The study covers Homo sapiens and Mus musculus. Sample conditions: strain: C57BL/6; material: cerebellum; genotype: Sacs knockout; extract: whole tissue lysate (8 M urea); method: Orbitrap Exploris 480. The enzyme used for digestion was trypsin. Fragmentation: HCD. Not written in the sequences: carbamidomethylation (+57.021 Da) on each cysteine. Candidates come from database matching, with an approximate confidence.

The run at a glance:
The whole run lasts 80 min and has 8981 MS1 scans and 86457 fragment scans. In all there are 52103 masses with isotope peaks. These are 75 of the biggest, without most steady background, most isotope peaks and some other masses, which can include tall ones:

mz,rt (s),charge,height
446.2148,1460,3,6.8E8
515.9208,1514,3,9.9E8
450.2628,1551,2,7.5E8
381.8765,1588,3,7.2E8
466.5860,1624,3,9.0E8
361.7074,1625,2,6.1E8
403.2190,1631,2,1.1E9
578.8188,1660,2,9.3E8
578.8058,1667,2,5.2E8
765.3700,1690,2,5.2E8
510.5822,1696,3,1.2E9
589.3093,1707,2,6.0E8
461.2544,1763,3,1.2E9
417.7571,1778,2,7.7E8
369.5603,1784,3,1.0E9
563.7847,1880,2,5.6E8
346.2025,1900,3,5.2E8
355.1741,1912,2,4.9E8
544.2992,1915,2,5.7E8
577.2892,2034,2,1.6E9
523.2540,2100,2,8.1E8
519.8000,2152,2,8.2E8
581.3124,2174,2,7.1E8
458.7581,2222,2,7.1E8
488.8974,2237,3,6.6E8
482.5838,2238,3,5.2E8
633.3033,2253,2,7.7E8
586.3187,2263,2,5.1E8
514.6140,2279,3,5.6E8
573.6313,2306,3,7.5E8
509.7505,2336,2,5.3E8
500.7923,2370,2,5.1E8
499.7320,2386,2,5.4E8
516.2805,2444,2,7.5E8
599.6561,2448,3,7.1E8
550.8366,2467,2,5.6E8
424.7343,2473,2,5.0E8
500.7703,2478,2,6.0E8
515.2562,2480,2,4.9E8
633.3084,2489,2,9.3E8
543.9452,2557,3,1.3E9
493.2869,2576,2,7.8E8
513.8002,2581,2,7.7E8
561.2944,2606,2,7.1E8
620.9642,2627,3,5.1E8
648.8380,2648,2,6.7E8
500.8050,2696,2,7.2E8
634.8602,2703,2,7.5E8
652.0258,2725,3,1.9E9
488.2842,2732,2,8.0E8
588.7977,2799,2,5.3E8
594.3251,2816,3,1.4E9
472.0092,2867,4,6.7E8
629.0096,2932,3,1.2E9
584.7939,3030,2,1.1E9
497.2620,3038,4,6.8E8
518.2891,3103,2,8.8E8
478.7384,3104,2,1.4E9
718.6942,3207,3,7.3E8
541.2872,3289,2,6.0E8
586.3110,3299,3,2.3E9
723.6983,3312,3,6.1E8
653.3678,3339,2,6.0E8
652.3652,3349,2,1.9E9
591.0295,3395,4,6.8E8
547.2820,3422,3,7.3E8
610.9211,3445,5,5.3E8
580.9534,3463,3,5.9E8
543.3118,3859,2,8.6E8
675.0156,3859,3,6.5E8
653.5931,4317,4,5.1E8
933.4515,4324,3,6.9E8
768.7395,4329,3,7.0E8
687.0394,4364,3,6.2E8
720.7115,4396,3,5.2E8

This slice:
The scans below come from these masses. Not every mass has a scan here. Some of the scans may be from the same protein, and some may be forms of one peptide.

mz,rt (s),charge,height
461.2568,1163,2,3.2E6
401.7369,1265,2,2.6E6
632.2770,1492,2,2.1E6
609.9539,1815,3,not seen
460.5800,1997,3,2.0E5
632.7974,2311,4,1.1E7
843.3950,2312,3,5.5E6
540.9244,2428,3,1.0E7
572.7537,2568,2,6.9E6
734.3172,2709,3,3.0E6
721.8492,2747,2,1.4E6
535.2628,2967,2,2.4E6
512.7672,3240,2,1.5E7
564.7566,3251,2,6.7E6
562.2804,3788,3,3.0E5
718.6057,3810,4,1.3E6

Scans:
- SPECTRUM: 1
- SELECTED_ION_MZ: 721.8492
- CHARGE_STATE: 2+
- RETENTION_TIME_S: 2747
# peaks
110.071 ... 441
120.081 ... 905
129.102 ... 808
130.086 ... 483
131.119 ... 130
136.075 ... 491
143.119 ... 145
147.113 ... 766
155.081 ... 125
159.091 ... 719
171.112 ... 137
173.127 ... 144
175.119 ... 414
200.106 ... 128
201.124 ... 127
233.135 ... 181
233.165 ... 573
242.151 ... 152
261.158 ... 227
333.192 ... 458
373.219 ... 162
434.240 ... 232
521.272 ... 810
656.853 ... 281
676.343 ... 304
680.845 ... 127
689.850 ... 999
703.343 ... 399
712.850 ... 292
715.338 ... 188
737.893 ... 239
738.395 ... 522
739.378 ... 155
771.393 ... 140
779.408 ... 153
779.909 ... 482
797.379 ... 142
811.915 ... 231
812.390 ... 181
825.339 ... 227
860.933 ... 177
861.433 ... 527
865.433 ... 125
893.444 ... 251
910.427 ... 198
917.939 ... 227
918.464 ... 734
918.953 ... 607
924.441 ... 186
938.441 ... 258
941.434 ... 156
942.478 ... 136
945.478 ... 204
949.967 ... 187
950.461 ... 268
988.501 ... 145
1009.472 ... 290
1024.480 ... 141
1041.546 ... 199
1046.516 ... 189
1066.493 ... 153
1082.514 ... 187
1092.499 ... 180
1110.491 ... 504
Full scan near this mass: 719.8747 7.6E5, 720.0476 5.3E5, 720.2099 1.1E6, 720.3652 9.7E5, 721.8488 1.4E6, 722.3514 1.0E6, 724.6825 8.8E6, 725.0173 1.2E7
What each peak is:
689.850: parent-CH4SO^2
120.081: immonium F
129.102: y1-H2O
147.113: y1
159.091: immonium W
130.086: y1-NH3
333.192: y2
712.850: parent-H2O^2
434.240: y3
825.339: b6
1046.516: b9-CH4SO
1092.499: b9-H2O
Candidate sequences:
1) MDRQM(ox)FLATWK (prob. 0.50)
2) M(ox)DRQMFLATWK (prob. 0.45)
Same sequence; the site is what is uncertain.
From: AP-1 complex subunit beta-1 (Ap1b1, O35643)

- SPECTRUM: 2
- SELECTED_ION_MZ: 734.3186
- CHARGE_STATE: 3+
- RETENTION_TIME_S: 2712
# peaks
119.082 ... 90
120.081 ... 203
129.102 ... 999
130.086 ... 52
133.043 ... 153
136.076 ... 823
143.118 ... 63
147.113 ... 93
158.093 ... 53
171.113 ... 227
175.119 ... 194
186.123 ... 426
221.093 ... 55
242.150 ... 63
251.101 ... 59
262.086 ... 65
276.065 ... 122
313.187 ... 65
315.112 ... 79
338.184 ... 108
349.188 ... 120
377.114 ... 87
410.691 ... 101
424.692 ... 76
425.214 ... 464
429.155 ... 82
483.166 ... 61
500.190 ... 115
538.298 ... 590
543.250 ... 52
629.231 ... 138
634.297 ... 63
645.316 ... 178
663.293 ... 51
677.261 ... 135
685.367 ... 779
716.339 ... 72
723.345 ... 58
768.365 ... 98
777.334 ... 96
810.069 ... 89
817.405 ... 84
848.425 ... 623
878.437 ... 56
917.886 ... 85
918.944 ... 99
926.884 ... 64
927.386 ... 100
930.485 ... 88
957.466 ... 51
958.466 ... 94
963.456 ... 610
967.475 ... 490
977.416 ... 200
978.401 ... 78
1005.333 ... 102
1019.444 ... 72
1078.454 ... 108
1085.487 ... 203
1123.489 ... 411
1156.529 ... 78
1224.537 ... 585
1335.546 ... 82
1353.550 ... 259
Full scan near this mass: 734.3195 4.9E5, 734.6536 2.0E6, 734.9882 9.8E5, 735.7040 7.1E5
What each peak is:
136.076: immonium Y
685.367: y5
848.425: y6
963.456: y7
538.298: y4
1224.537: y9
425.214: y3
186.123: int(GK)
1123.489: y8
120.081: immonium F
977.416: b9
175.119: y1
133.043: immonium C(cam)
629.231: int(PGCNAE)
677.261: b12^2
276.065: int(CD)
349.188: b3
500.190: int(PGCNA)
1078.454: b10
338.184: y2
927.386: y15^2 M+1
777.334: b7
377.114: int(TCD)
917.886: y15-H2O^2
429.155: int(PGCN)
315.112: int(PGC)
424.692: b8^2
1019.444: y17^2
262.086: int(TC)
926.884: y15^2
251.101: int(SY)
221.093: b2
158.093: y1-NH3
663.293: b6
Candidate sequences:
1) YGKPGCNAETCDYFLSYR (prob. 0.99)
From: DOMON domain-containing protein FRRS1L (Frrs1l, B1AXV0)

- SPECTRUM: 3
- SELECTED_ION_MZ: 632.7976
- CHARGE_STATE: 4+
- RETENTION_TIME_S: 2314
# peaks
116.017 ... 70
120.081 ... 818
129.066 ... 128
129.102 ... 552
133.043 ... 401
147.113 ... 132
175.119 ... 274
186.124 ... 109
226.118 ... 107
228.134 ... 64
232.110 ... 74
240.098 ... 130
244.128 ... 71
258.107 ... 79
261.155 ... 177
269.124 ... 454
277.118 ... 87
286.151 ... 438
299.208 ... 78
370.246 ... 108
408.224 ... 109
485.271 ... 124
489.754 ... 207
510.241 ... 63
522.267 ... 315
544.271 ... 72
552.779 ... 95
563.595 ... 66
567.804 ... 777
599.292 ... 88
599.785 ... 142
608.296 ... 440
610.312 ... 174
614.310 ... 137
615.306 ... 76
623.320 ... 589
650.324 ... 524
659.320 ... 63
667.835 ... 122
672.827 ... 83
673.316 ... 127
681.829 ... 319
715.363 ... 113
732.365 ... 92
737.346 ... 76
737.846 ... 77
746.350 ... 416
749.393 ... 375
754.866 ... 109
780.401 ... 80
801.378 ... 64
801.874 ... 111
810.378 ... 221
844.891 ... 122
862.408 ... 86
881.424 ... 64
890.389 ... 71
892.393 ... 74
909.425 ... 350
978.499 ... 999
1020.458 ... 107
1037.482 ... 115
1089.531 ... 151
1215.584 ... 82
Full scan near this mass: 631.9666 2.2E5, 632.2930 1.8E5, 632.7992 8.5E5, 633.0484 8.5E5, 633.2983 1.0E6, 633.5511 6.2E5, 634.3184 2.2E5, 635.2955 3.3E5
What each peak is:
120.081: immonium F
129.102: y1-H2O
650.324: y5
608.296: b11^2
746.350: b13^2
133.043: immonium C(cam)
749.393: y6
909.425: y7
681.829: b12^2
522.267: y4
810.378: b14^2
261.155: y2
599.785: b11-NH3^2
614.310: b6
147.113: y1
240.098: int(EQ-H2O)
673.316: b12-NH3^2
485.271: b5
1037.482: y8
715.363: b7
801.874: b14-NH3^2
408.224: y3
186.124: int(GK)
370.246: b4
1020.458: y8-NH3
732.365: y6-NH3
599.292: b11-H2O^2
277.118: int(FE)
672.827: b12-H2O^2
1215.584: b11
258.107: int(EQ)
299.208: b3
737.846: b13-H2O^2 M+1
737.346: b13-H2O^2
892.393: y7-NH3
544.271: b10^2
244.128: y2-NH3
890.389: b15^2
228.134: int(VQ)
801.378: b14-H2O^2
Candidate sequences:
1) LGKADETKDEQFEQCVQNFNK (prob. 0.99)
From: Myc box-dependent-interacting protein 1 (Bin1, O08539)

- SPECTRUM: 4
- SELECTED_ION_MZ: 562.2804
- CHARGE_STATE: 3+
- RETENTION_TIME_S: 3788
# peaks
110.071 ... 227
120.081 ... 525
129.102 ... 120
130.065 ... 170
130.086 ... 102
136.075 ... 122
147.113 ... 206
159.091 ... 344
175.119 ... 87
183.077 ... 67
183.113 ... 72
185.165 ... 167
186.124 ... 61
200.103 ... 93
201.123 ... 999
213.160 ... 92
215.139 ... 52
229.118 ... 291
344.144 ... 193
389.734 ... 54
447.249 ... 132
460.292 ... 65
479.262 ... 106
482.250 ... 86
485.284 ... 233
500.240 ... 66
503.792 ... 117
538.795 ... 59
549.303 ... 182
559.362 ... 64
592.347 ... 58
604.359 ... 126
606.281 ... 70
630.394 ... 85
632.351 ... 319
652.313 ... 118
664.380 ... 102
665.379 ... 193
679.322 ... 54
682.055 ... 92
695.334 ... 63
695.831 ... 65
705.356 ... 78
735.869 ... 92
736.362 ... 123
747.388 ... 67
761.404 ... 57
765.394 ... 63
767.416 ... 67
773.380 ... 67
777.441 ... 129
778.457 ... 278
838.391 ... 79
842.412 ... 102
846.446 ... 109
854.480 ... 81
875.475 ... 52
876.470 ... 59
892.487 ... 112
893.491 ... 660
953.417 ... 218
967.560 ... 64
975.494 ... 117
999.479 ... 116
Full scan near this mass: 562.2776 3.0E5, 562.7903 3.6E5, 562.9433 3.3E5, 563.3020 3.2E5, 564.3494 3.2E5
What each peak is: no assignments
Candidate sequences: none found

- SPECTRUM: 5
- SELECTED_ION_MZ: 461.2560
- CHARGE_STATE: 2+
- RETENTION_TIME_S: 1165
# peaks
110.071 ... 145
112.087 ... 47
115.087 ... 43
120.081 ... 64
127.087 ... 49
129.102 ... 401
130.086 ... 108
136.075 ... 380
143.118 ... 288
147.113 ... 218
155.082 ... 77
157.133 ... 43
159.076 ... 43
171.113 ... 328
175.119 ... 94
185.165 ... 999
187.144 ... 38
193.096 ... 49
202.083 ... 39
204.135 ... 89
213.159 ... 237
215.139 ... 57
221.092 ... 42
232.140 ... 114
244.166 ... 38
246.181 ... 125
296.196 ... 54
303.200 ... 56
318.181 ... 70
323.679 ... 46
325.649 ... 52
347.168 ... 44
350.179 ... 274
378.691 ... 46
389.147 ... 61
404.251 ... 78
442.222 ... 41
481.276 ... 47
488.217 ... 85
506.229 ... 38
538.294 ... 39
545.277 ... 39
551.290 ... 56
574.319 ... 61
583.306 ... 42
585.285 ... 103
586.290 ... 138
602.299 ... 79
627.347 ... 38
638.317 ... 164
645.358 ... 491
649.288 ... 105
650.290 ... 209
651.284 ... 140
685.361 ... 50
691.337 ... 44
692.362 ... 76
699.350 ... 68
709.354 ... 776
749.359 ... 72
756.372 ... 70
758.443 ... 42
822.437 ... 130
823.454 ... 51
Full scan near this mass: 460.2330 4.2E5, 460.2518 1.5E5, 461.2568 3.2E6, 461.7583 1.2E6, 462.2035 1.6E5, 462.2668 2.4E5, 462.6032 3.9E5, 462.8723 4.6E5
What each peak is:
185.165: a2
709.354: y7
645.358: y7-CH4SO
129.102: y1-H2O
213.159: b2
147.113: y1
638.317: y6
822.437: y8
130.086: y1-NH3
204.135: y2
404.251: y4
574.319: y6-CH4SO
551.290: y5
303.200: y3
691.337: y7-H2O
758.443: y8-CH4SO
Candidate sequences:
1) VIASM(ox)TVGK (prob. 0.99)
From: AP-1 complex subunit beta-1 (Ap1b1, O35643)

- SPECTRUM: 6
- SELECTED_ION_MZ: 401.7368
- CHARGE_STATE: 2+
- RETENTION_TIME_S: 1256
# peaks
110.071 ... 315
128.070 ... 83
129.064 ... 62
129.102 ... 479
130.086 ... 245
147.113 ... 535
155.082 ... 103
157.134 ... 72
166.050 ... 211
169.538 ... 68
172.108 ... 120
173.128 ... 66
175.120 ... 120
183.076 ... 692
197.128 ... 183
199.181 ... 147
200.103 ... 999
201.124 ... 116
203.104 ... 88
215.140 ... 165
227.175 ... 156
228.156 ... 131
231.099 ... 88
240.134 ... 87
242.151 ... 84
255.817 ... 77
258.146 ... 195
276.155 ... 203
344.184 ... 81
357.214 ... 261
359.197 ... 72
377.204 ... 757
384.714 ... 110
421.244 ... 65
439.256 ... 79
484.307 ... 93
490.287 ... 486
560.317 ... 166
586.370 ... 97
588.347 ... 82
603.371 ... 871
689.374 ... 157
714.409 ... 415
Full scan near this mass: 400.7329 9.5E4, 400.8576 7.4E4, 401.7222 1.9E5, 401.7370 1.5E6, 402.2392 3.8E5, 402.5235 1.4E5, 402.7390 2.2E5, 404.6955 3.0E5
What each peak is:
200.103: b2
603.371: y5
377.204: y3
183.076: b2-NH3
147.113: y1
490.287: y4
129.102: y1-H2O
714.409: y6-NH3
357.214: y6-H2O^2
130.086: y1-NH3
276.155: y2
258.146: y2-H2O
197.128: int(IT-H2O)
215.140: int(IT)
227.175: int(II)
199.181: int(II-CO)
172.108: a2
203.104: int(TE-CO)
231.099: int(TE)
242.151: int(QI)
344.184: int(ITE)
Candidate sequences:
1) AQIITEK (prob. 0.99)
From: Reticulon-4 (Rtn4, Q99P72)

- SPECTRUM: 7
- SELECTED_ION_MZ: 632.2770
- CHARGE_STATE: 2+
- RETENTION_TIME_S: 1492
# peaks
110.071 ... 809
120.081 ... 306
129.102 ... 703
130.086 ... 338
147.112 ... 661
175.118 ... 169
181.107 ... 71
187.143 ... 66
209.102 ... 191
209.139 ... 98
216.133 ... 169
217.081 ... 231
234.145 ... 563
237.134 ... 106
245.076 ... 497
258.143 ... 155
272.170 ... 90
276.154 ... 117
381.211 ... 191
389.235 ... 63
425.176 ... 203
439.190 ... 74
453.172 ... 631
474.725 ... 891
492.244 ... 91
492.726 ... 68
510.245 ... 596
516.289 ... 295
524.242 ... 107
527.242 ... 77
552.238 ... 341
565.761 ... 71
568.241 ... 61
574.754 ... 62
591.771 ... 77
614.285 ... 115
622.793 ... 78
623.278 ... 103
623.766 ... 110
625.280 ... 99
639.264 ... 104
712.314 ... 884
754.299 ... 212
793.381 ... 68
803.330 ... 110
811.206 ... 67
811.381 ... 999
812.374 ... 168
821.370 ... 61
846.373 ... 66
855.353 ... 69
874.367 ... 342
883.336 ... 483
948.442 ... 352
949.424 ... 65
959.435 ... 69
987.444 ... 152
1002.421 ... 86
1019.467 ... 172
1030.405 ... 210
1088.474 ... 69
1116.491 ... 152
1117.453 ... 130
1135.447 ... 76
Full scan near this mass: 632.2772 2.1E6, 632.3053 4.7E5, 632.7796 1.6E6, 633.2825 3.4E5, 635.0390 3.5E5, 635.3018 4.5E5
What each peak is:
811.381: y7
474.725: y8^2
712.314: y6
110.071: immonium H
129.102: y1-H2O
147.112: y1
453.172: b4
510.245: y9^2
234.145: y2
245.076: b2
883.336: b8
948.442: y8
552.238: b5
130.086: y1-NH3
120.081: immonium F
217.081: a2
754.299: b7
1030.405: b9
425.176: a4
381.211: y3
209.102: int(AH)
1019.467: y9
216.133: y2-H2O
1117.453: b10
623.766: parent-NH3^2
524.242: a5
237.134: int(HV)
639.264: b6
623.278: parent-H2O^2
625.280: y5
209.139: int(HV-CO)
492.244: y4-H2O
439.190: int(HVSD)
181.107: int(AH-CO)
565.761: y10-H2O^2
793.381: y7-H2O
574.754: y10^2
Candidate sequences:
1) DEAHVSDEFSK (prob. 0.99)
From: Reticulon-4 (Rtn4, Q99P72)

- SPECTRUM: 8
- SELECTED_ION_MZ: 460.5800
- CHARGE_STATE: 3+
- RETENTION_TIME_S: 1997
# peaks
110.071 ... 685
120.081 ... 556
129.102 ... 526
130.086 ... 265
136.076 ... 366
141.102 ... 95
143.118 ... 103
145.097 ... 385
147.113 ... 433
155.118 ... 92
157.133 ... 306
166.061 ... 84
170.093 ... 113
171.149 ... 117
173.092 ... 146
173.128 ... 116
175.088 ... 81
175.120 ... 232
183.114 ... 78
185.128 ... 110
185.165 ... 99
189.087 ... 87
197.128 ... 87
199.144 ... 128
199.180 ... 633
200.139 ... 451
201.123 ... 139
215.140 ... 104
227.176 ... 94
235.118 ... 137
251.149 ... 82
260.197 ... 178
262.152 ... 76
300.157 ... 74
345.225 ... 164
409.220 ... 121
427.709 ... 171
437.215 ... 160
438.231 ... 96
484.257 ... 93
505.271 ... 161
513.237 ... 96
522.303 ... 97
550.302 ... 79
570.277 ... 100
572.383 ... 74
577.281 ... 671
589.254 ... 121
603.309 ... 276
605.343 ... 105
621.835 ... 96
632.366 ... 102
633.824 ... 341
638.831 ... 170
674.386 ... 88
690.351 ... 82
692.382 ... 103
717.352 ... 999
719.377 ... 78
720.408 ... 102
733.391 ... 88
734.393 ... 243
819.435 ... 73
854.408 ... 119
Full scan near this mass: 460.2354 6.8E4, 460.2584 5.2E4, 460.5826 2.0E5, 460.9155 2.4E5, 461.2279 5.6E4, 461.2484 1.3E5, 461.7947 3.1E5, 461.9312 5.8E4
What each peak is:
717.352: y6
110.071: immonium H
577.281: y10^2
199.180: a2
129.102: y1-H2O
147.113: y1
633.824: y11^2
130.086: y1-NH3
427.709: y7^2
505.271: y4
437.215: int(GELH)
854.408: y7
438.231: b8^2
227.176: b2
484.257: y8^2
300.157: int(IGE)
Candidate sequences:
1) IIGELHPDDRSK (prob. 0.99)
From: Cytochrome b5 (Cyb5a, P56395)

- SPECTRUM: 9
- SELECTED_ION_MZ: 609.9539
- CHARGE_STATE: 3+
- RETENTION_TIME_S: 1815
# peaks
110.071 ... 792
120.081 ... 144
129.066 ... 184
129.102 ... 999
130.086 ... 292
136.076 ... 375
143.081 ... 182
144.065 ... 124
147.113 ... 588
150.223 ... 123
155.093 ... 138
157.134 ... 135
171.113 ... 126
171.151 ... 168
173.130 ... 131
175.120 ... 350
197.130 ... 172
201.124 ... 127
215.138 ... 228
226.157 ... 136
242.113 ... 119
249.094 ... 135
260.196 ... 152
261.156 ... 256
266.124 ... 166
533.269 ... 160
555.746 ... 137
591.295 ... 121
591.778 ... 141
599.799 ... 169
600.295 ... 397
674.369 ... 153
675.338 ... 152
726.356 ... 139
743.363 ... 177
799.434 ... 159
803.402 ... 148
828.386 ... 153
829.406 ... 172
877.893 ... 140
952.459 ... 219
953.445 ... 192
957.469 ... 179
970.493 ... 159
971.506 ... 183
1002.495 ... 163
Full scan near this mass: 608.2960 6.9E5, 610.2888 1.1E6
What each peak is: no assignments
Candidate sequences: no confident match

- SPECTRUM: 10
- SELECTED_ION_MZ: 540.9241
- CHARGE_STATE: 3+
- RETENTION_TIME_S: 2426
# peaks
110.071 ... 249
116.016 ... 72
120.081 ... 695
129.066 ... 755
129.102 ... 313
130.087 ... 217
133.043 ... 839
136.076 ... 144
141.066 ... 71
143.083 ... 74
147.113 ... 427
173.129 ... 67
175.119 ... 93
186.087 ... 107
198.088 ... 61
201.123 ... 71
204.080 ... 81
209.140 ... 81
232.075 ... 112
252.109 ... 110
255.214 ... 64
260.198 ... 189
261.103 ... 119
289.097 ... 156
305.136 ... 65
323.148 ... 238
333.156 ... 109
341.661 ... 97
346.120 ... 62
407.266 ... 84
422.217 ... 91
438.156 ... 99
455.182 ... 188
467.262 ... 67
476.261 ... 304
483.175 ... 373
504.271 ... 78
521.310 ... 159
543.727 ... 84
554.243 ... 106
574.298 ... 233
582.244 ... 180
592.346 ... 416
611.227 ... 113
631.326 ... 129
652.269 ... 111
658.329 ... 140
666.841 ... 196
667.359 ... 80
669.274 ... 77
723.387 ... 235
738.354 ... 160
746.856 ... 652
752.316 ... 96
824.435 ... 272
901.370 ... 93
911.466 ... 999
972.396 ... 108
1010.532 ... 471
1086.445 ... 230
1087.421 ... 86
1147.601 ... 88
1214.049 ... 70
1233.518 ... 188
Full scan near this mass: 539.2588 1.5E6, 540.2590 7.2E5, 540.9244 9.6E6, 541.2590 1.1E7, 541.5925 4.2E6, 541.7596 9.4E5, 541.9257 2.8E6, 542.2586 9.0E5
What each peak is:
911.466: y8
133.043: immonium C(cam)
129.066: b2
120.081: immonium F
746.856: y13^2
1010.532: y9
147.113: y1
592.346: y5
483.175: int(CANH)
129.102: y1-H2O
824.435: y7
110.071: immonium H
323.148: int(ANH)
723.387: y6
574.298: y10^2
130.087: y1-NH3
666.841: y12^2
260.198: y2
521.310: y4
289.097: b3
658.329: y12-NH3^2
631.326: y11^2
261.103: a3
232.075: int(AC)
252.109: int(NH)
333.156: int(ANF)
186.087: int(AN)
422.217: int(ANHV)
1147.601: y10
407.266: y3
204.080: int(AC-CO)
346.120: int(CAN)
Candidate sequences:
1) GACANHVSTMANFLK (prob. 0.99)
From: Drebrin-like protein (Dbnl, Q62418)

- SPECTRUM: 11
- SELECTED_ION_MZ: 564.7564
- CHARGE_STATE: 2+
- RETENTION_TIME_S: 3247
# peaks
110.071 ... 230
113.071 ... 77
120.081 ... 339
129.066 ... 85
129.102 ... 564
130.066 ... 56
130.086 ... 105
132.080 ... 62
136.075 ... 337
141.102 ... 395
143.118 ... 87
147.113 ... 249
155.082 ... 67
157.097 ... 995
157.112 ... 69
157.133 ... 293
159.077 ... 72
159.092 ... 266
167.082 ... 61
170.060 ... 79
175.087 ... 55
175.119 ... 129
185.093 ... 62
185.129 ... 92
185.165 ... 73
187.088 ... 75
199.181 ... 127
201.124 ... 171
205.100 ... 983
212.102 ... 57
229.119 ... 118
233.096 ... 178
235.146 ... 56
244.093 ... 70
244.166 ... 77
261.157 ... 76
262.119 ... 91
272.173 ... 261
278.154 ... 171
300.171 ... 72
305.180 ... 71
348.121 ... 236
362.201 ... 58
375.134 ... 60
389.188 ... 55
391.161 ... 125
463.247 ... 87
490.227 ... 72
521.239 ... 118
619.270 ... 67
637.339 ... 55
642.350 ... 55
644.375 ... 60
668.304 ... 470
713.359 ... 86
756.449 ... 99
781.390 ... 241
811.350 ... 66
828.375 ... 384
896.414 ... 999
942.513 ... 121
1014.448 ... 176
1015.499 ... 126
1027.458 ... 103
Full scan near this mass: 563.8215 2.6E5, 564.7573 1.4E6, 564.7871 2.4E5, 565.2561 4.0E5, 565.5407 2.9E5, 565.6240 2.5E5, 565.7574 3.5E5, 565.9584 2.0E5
What each peak is:
896.414: y7
205.100: a2
129.102: y1-H2O
668.304: y5
120.081: immonium F
147.113: y1
781.390: y6
348.121: b3
233.096: b2
278.154: y2
391.161: int(FNE)
521.239: y4
130.086: y1-NH3
1027.458: y8
490.227: int(DIFN)
375.134: int(NEM)
389.188: y3-H2O
Candidate sequences:
1) TMDIFNEMK (prob. 0.99)
From: Reticulon-4 (Rtn4, Q99P72)

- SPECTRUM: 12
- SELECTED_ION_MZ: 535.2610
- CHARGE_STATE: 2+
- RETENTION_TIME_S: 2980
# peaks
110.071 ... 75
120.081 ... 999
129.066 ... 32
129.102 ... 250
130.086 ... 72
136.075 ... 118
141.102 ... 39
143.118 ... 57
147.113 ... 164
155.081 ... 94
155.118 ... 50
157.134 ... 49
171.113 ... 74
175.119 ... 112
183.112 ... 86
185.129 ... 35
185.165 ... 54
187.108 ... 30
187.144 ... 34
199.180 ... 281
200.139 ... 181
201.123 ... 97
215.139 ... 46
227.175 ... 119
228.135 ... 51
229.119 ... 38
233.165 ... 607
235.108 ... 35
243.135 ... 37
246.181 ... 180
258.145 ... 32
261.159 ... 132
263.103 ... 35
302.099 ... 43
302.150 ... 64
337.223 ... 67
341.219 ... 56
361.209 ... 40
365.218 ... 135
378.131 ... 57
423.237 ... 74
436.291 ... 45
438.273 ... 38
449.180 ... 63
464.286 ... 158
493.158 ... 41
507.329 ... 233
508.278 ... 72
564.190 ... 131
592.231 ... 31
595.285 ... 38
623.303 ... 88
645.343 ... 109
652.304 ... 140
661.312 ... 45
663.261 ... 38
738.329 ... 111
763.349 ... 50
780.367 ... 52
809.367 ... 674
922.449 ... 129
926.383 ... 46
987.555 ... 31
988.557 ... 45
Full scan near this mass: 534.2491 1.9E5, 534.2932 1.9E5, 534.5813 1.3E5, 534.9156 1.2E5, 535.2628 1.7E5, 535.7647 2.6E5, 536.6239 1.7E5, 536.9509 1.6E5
What each peak is:
120.081: immonium F
809.367: y7
233.165: a2
129.102: y1-H2O
246.181: y2
147.113: y1
261.159: b2
922.449: y8
738.329: y6
623.303: y5
508.278: y4
130.086: y1-NH3
378.131: int(DDF)
157.134: int(LA-CO)
302.099: int(ADD)
493.158: int(DDFD)
361.209: y3
185.129: int(LA)
235.108: int(DF-CO)
263.103: int(DF)
Candidate sequences:
1) FLADDFDVK (prob. 0.99)
From: Conserved oligomeric Golgi complex subunit 7 (Cog7, Q3UM29)

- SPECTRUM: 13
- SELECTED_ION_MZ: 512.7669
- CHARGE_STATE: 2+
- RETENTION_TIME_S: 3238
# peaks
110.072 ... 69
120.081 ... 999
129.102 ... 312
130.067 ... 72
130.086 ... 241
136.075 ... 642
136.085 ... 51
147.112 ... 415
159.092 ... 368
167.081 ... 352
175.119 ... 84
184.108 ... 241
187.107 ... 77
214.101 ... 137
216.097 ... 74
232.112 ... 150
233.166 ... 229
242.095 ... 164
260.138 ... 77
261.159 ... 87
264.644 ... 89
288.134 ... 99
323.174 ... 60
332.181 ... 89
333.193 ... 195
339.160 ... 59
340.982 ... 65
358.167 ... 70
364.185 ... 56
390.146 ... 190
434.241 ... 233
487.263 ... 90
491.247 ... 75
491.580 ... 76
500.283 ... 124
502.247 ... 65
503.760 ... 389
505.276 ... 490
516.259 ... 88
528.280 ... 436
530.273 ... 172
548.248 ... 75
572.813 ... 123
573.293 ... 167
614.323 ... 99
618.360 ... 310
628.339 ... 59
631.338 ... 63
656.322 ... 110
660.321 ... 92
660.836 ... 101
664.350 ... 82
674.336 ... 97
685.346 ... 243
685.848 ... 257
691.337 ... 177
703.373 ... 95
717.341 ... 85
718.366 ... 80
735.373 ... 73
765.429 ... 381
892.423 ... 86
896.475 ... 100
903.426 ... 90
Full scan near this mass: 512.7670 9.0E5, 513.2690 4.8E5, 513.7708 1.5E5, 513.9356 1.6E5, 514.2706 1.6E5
What each peak is:
120.081: immonium F
505.276: y4
147.112: y1
503.760: parent-H2O^2
765.429: y6
159.092: immonium W
129.102: y1-H2O
618.360: y5
130.086: y1-NH3
434.241: y3
233.166: int(FL-CO)
333.193: y2
390.146: b3-NH3
573.293: b5-H2O
242.095: b2-H2O
232.112: a2
896.475: y7
288.134: int(TW)
674.336: b6-H2O
487.263: y4-H2O
261.159: int(FL)
260.138: int(TW-CO)
502.247: b4-H2O
Candidate sequences:
1) QMFLATWK (prob. 0.99)
From: AP-1 complex subunit beta-1 (Ap1b1, O35643)

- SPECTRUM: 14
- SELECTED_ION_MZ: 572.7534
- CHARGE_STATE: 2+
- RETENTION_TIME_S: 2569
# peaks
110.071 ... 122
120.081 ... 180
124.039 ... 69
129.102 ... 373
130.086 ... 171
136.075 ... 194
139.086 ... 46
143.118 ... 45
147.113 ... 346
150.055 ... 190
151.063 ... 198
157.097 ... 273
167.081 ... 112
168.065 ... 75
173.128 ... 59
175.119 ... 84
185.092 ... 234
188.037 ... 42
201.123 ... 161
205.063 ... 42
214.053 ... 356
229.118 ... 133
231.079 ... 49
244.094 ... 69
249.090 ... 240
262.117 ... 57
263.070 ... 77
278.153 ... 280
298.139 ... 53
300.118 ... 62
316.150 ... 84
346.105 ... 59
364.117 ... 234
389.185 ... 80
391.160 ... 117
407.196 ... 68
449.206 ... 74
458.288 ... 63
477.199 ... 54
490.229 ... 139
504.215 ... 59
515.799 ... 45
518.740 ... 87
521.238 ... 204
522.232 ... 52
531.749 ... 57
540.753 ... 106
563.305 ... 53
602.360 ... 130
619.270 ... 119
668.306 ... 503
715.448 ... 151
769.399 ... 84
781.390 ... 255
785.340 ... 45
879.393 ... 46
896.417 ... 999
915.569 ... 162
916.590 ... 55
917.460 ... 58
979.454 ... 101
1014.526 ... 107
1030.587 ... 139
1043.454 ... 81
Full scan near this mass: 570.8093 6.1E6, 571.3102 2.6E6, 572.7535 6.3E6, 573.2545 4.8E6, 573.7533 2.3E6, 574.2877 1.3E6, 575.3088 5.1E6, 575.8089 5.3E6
Compared with scan 11, this peptide measures about 15.99 Da heavier. The peaks in common include scan 11's y1, y2, y4, y5, y6 and y7. Moved by the same mass: that scan's b2 to 249.090, b3 to 364.117, y8 to 1043.454.
What each peak is:
896.417: y7
668.306: y5
129.102: y1-H2O
147.113: y1
278.153: y2
781.390: y6
249.090: b2
185.092: b2-CH4SO
364.117: b3
521.238: y4
120.081: immonium F
130.086: y1-NH3
201.123: int(DI-CO)
490.229: y8-CH4SO^2
229.118: int(DI)
391.160: int(FNE)
540.753: parent-CH4SO^2
979.454: y8-CH4SO
1043.454: y8
389.185: y3-H2O
263.070: int(M(ox)D)
449.206: a4
244.094: int(NE)
407.196: y3
300.118: b3-CH4SO
504.215: y4-NH3
346.105: b3-H2O
262.117: int(FN)
477.199: b4
522.232: y8^2
231.079: b2-H2O
879.393: y7-NH3
Candidate sequences:
1) TM(ox)DIFNEMK (prob. 0.99)
From: Reticulon-4 (Rtn4, Q99P72)

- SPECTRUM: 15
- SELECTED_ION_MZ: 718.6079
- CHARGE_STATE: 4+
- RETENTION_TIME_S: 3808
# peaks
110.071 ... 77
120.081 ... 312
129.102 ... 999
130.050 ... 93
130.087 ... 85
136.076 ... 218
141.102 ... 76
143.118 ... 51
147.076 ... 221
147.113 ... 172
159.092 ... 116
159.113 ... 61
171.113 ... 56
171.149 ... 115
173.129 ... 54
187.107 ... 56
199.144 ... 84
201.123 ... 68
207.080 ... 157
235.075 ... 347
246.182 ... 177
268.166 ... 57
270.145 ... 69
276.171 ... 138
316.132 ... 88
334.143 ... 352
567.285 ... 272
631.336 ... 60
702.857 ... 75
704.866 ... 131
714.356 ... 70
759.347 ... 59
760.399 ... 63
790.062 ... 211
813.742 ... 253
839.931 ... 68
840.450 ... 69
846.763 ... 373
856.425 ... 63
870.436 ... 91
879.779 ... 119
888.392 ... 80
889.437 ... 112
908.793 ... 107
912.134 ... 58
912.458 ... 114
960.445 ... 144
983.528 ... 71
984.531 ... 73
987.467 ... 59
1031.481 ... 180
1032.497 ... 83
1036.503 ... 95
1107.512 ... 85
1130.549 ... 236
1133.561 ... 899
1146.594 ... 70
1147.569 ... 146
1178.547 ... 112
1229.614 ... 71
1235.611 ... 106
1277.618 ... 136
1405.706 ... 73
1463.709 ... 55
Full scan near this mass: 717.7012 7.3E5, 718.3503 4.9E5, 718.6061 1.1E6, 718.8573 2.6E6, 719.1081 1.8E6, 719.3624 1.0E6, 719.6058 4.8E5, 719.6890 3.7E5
What each peak is:
129.102: y1-H2O
1133.561: y9
846.763: y21^3
334.143: b3
235.075: b2
120.081: immonium F
567.285: y9^2
813.742: y20^3
136.076: immonium Y
790.062: y19^3
246.182: y2
147.113: y1
207.080: a2
276.171: int(FK)
1277.618: b11
704.866: y11^2
879.779: y22^3
159.092: immonium W
171.149: int(VV-CO)
889.437: y7
908.793: y23^3
1036.503: y8
870.436: y14-H2O^2
316.132: b3-H2O
130.087: y1-NH3
199.144: int(VV)
714.356: parent-NH3^4
270.145: b3-CH4SO
760.399: y6
159.113: int(SV-CO)
631.336: y10^2
759.347: int(PFEQAW)
268.166: int(VAP)
171.113: int(VA)
187.107: int(SV)
143.118: int(VA-CO)
Candidate sequences:
1) M(ox)SVVAPVREEYADFKPFEQAWEVK (prob. 0.99)
From: Reticulon-4 (Rtn4, Q99P72)

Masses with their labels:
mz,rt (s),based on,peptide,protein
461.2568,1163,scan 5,VIASM(ox)TVGK,Ap1b1
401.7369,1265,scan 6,AQIITEK,Rtn4
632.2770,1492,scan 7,DEAHVSDEFSK,Rtn4
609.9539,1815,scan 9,unknown,-
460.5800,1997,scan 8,IIGELHPDDRSK,Cyb5a
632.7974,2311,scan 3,LGKADETKDEQFEQCVQNFNK,Bin1
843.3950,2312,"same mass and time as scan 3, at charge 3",LGKADETKDEQFEQCVQNFNK,Bin1
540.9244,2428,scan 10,GACANHVSTMANFLK,Dbnl
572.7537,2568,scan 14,TM(ox)DIFNEMK,Rtn4
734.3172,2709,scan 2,YGKPGCNAETCDYFLSYR,Frrs1l
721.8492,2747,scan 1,MDRQM(ox)FLATWK (site uncertain),Ap1b1
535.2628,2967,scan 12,FLADDFDVK,Cog7
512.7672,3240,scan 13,QMFLATWK,Ap1b1
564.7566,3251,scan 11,TMDIFNEMK,Rtn4
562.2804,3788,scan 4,unknown,-
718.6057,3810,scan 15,M(ox)SVVAPVREEYADFKPFEQAWEVK,Rtn4

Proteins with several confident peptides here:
- Scans 1, 5 and 13: 3 peptides of AP-1 complex subunit beta-1 (Ap1b1, O35643). These scans cover residues 37-45 and 838-848 of its 943 residues.
- Scans 6, 7, 11, 14 and 15: 4 peptides of Reticulon-4 (Rtn4, Q99P72). These scans cover residues 348-380, 481-487 and 900-910 of its 1162 residues.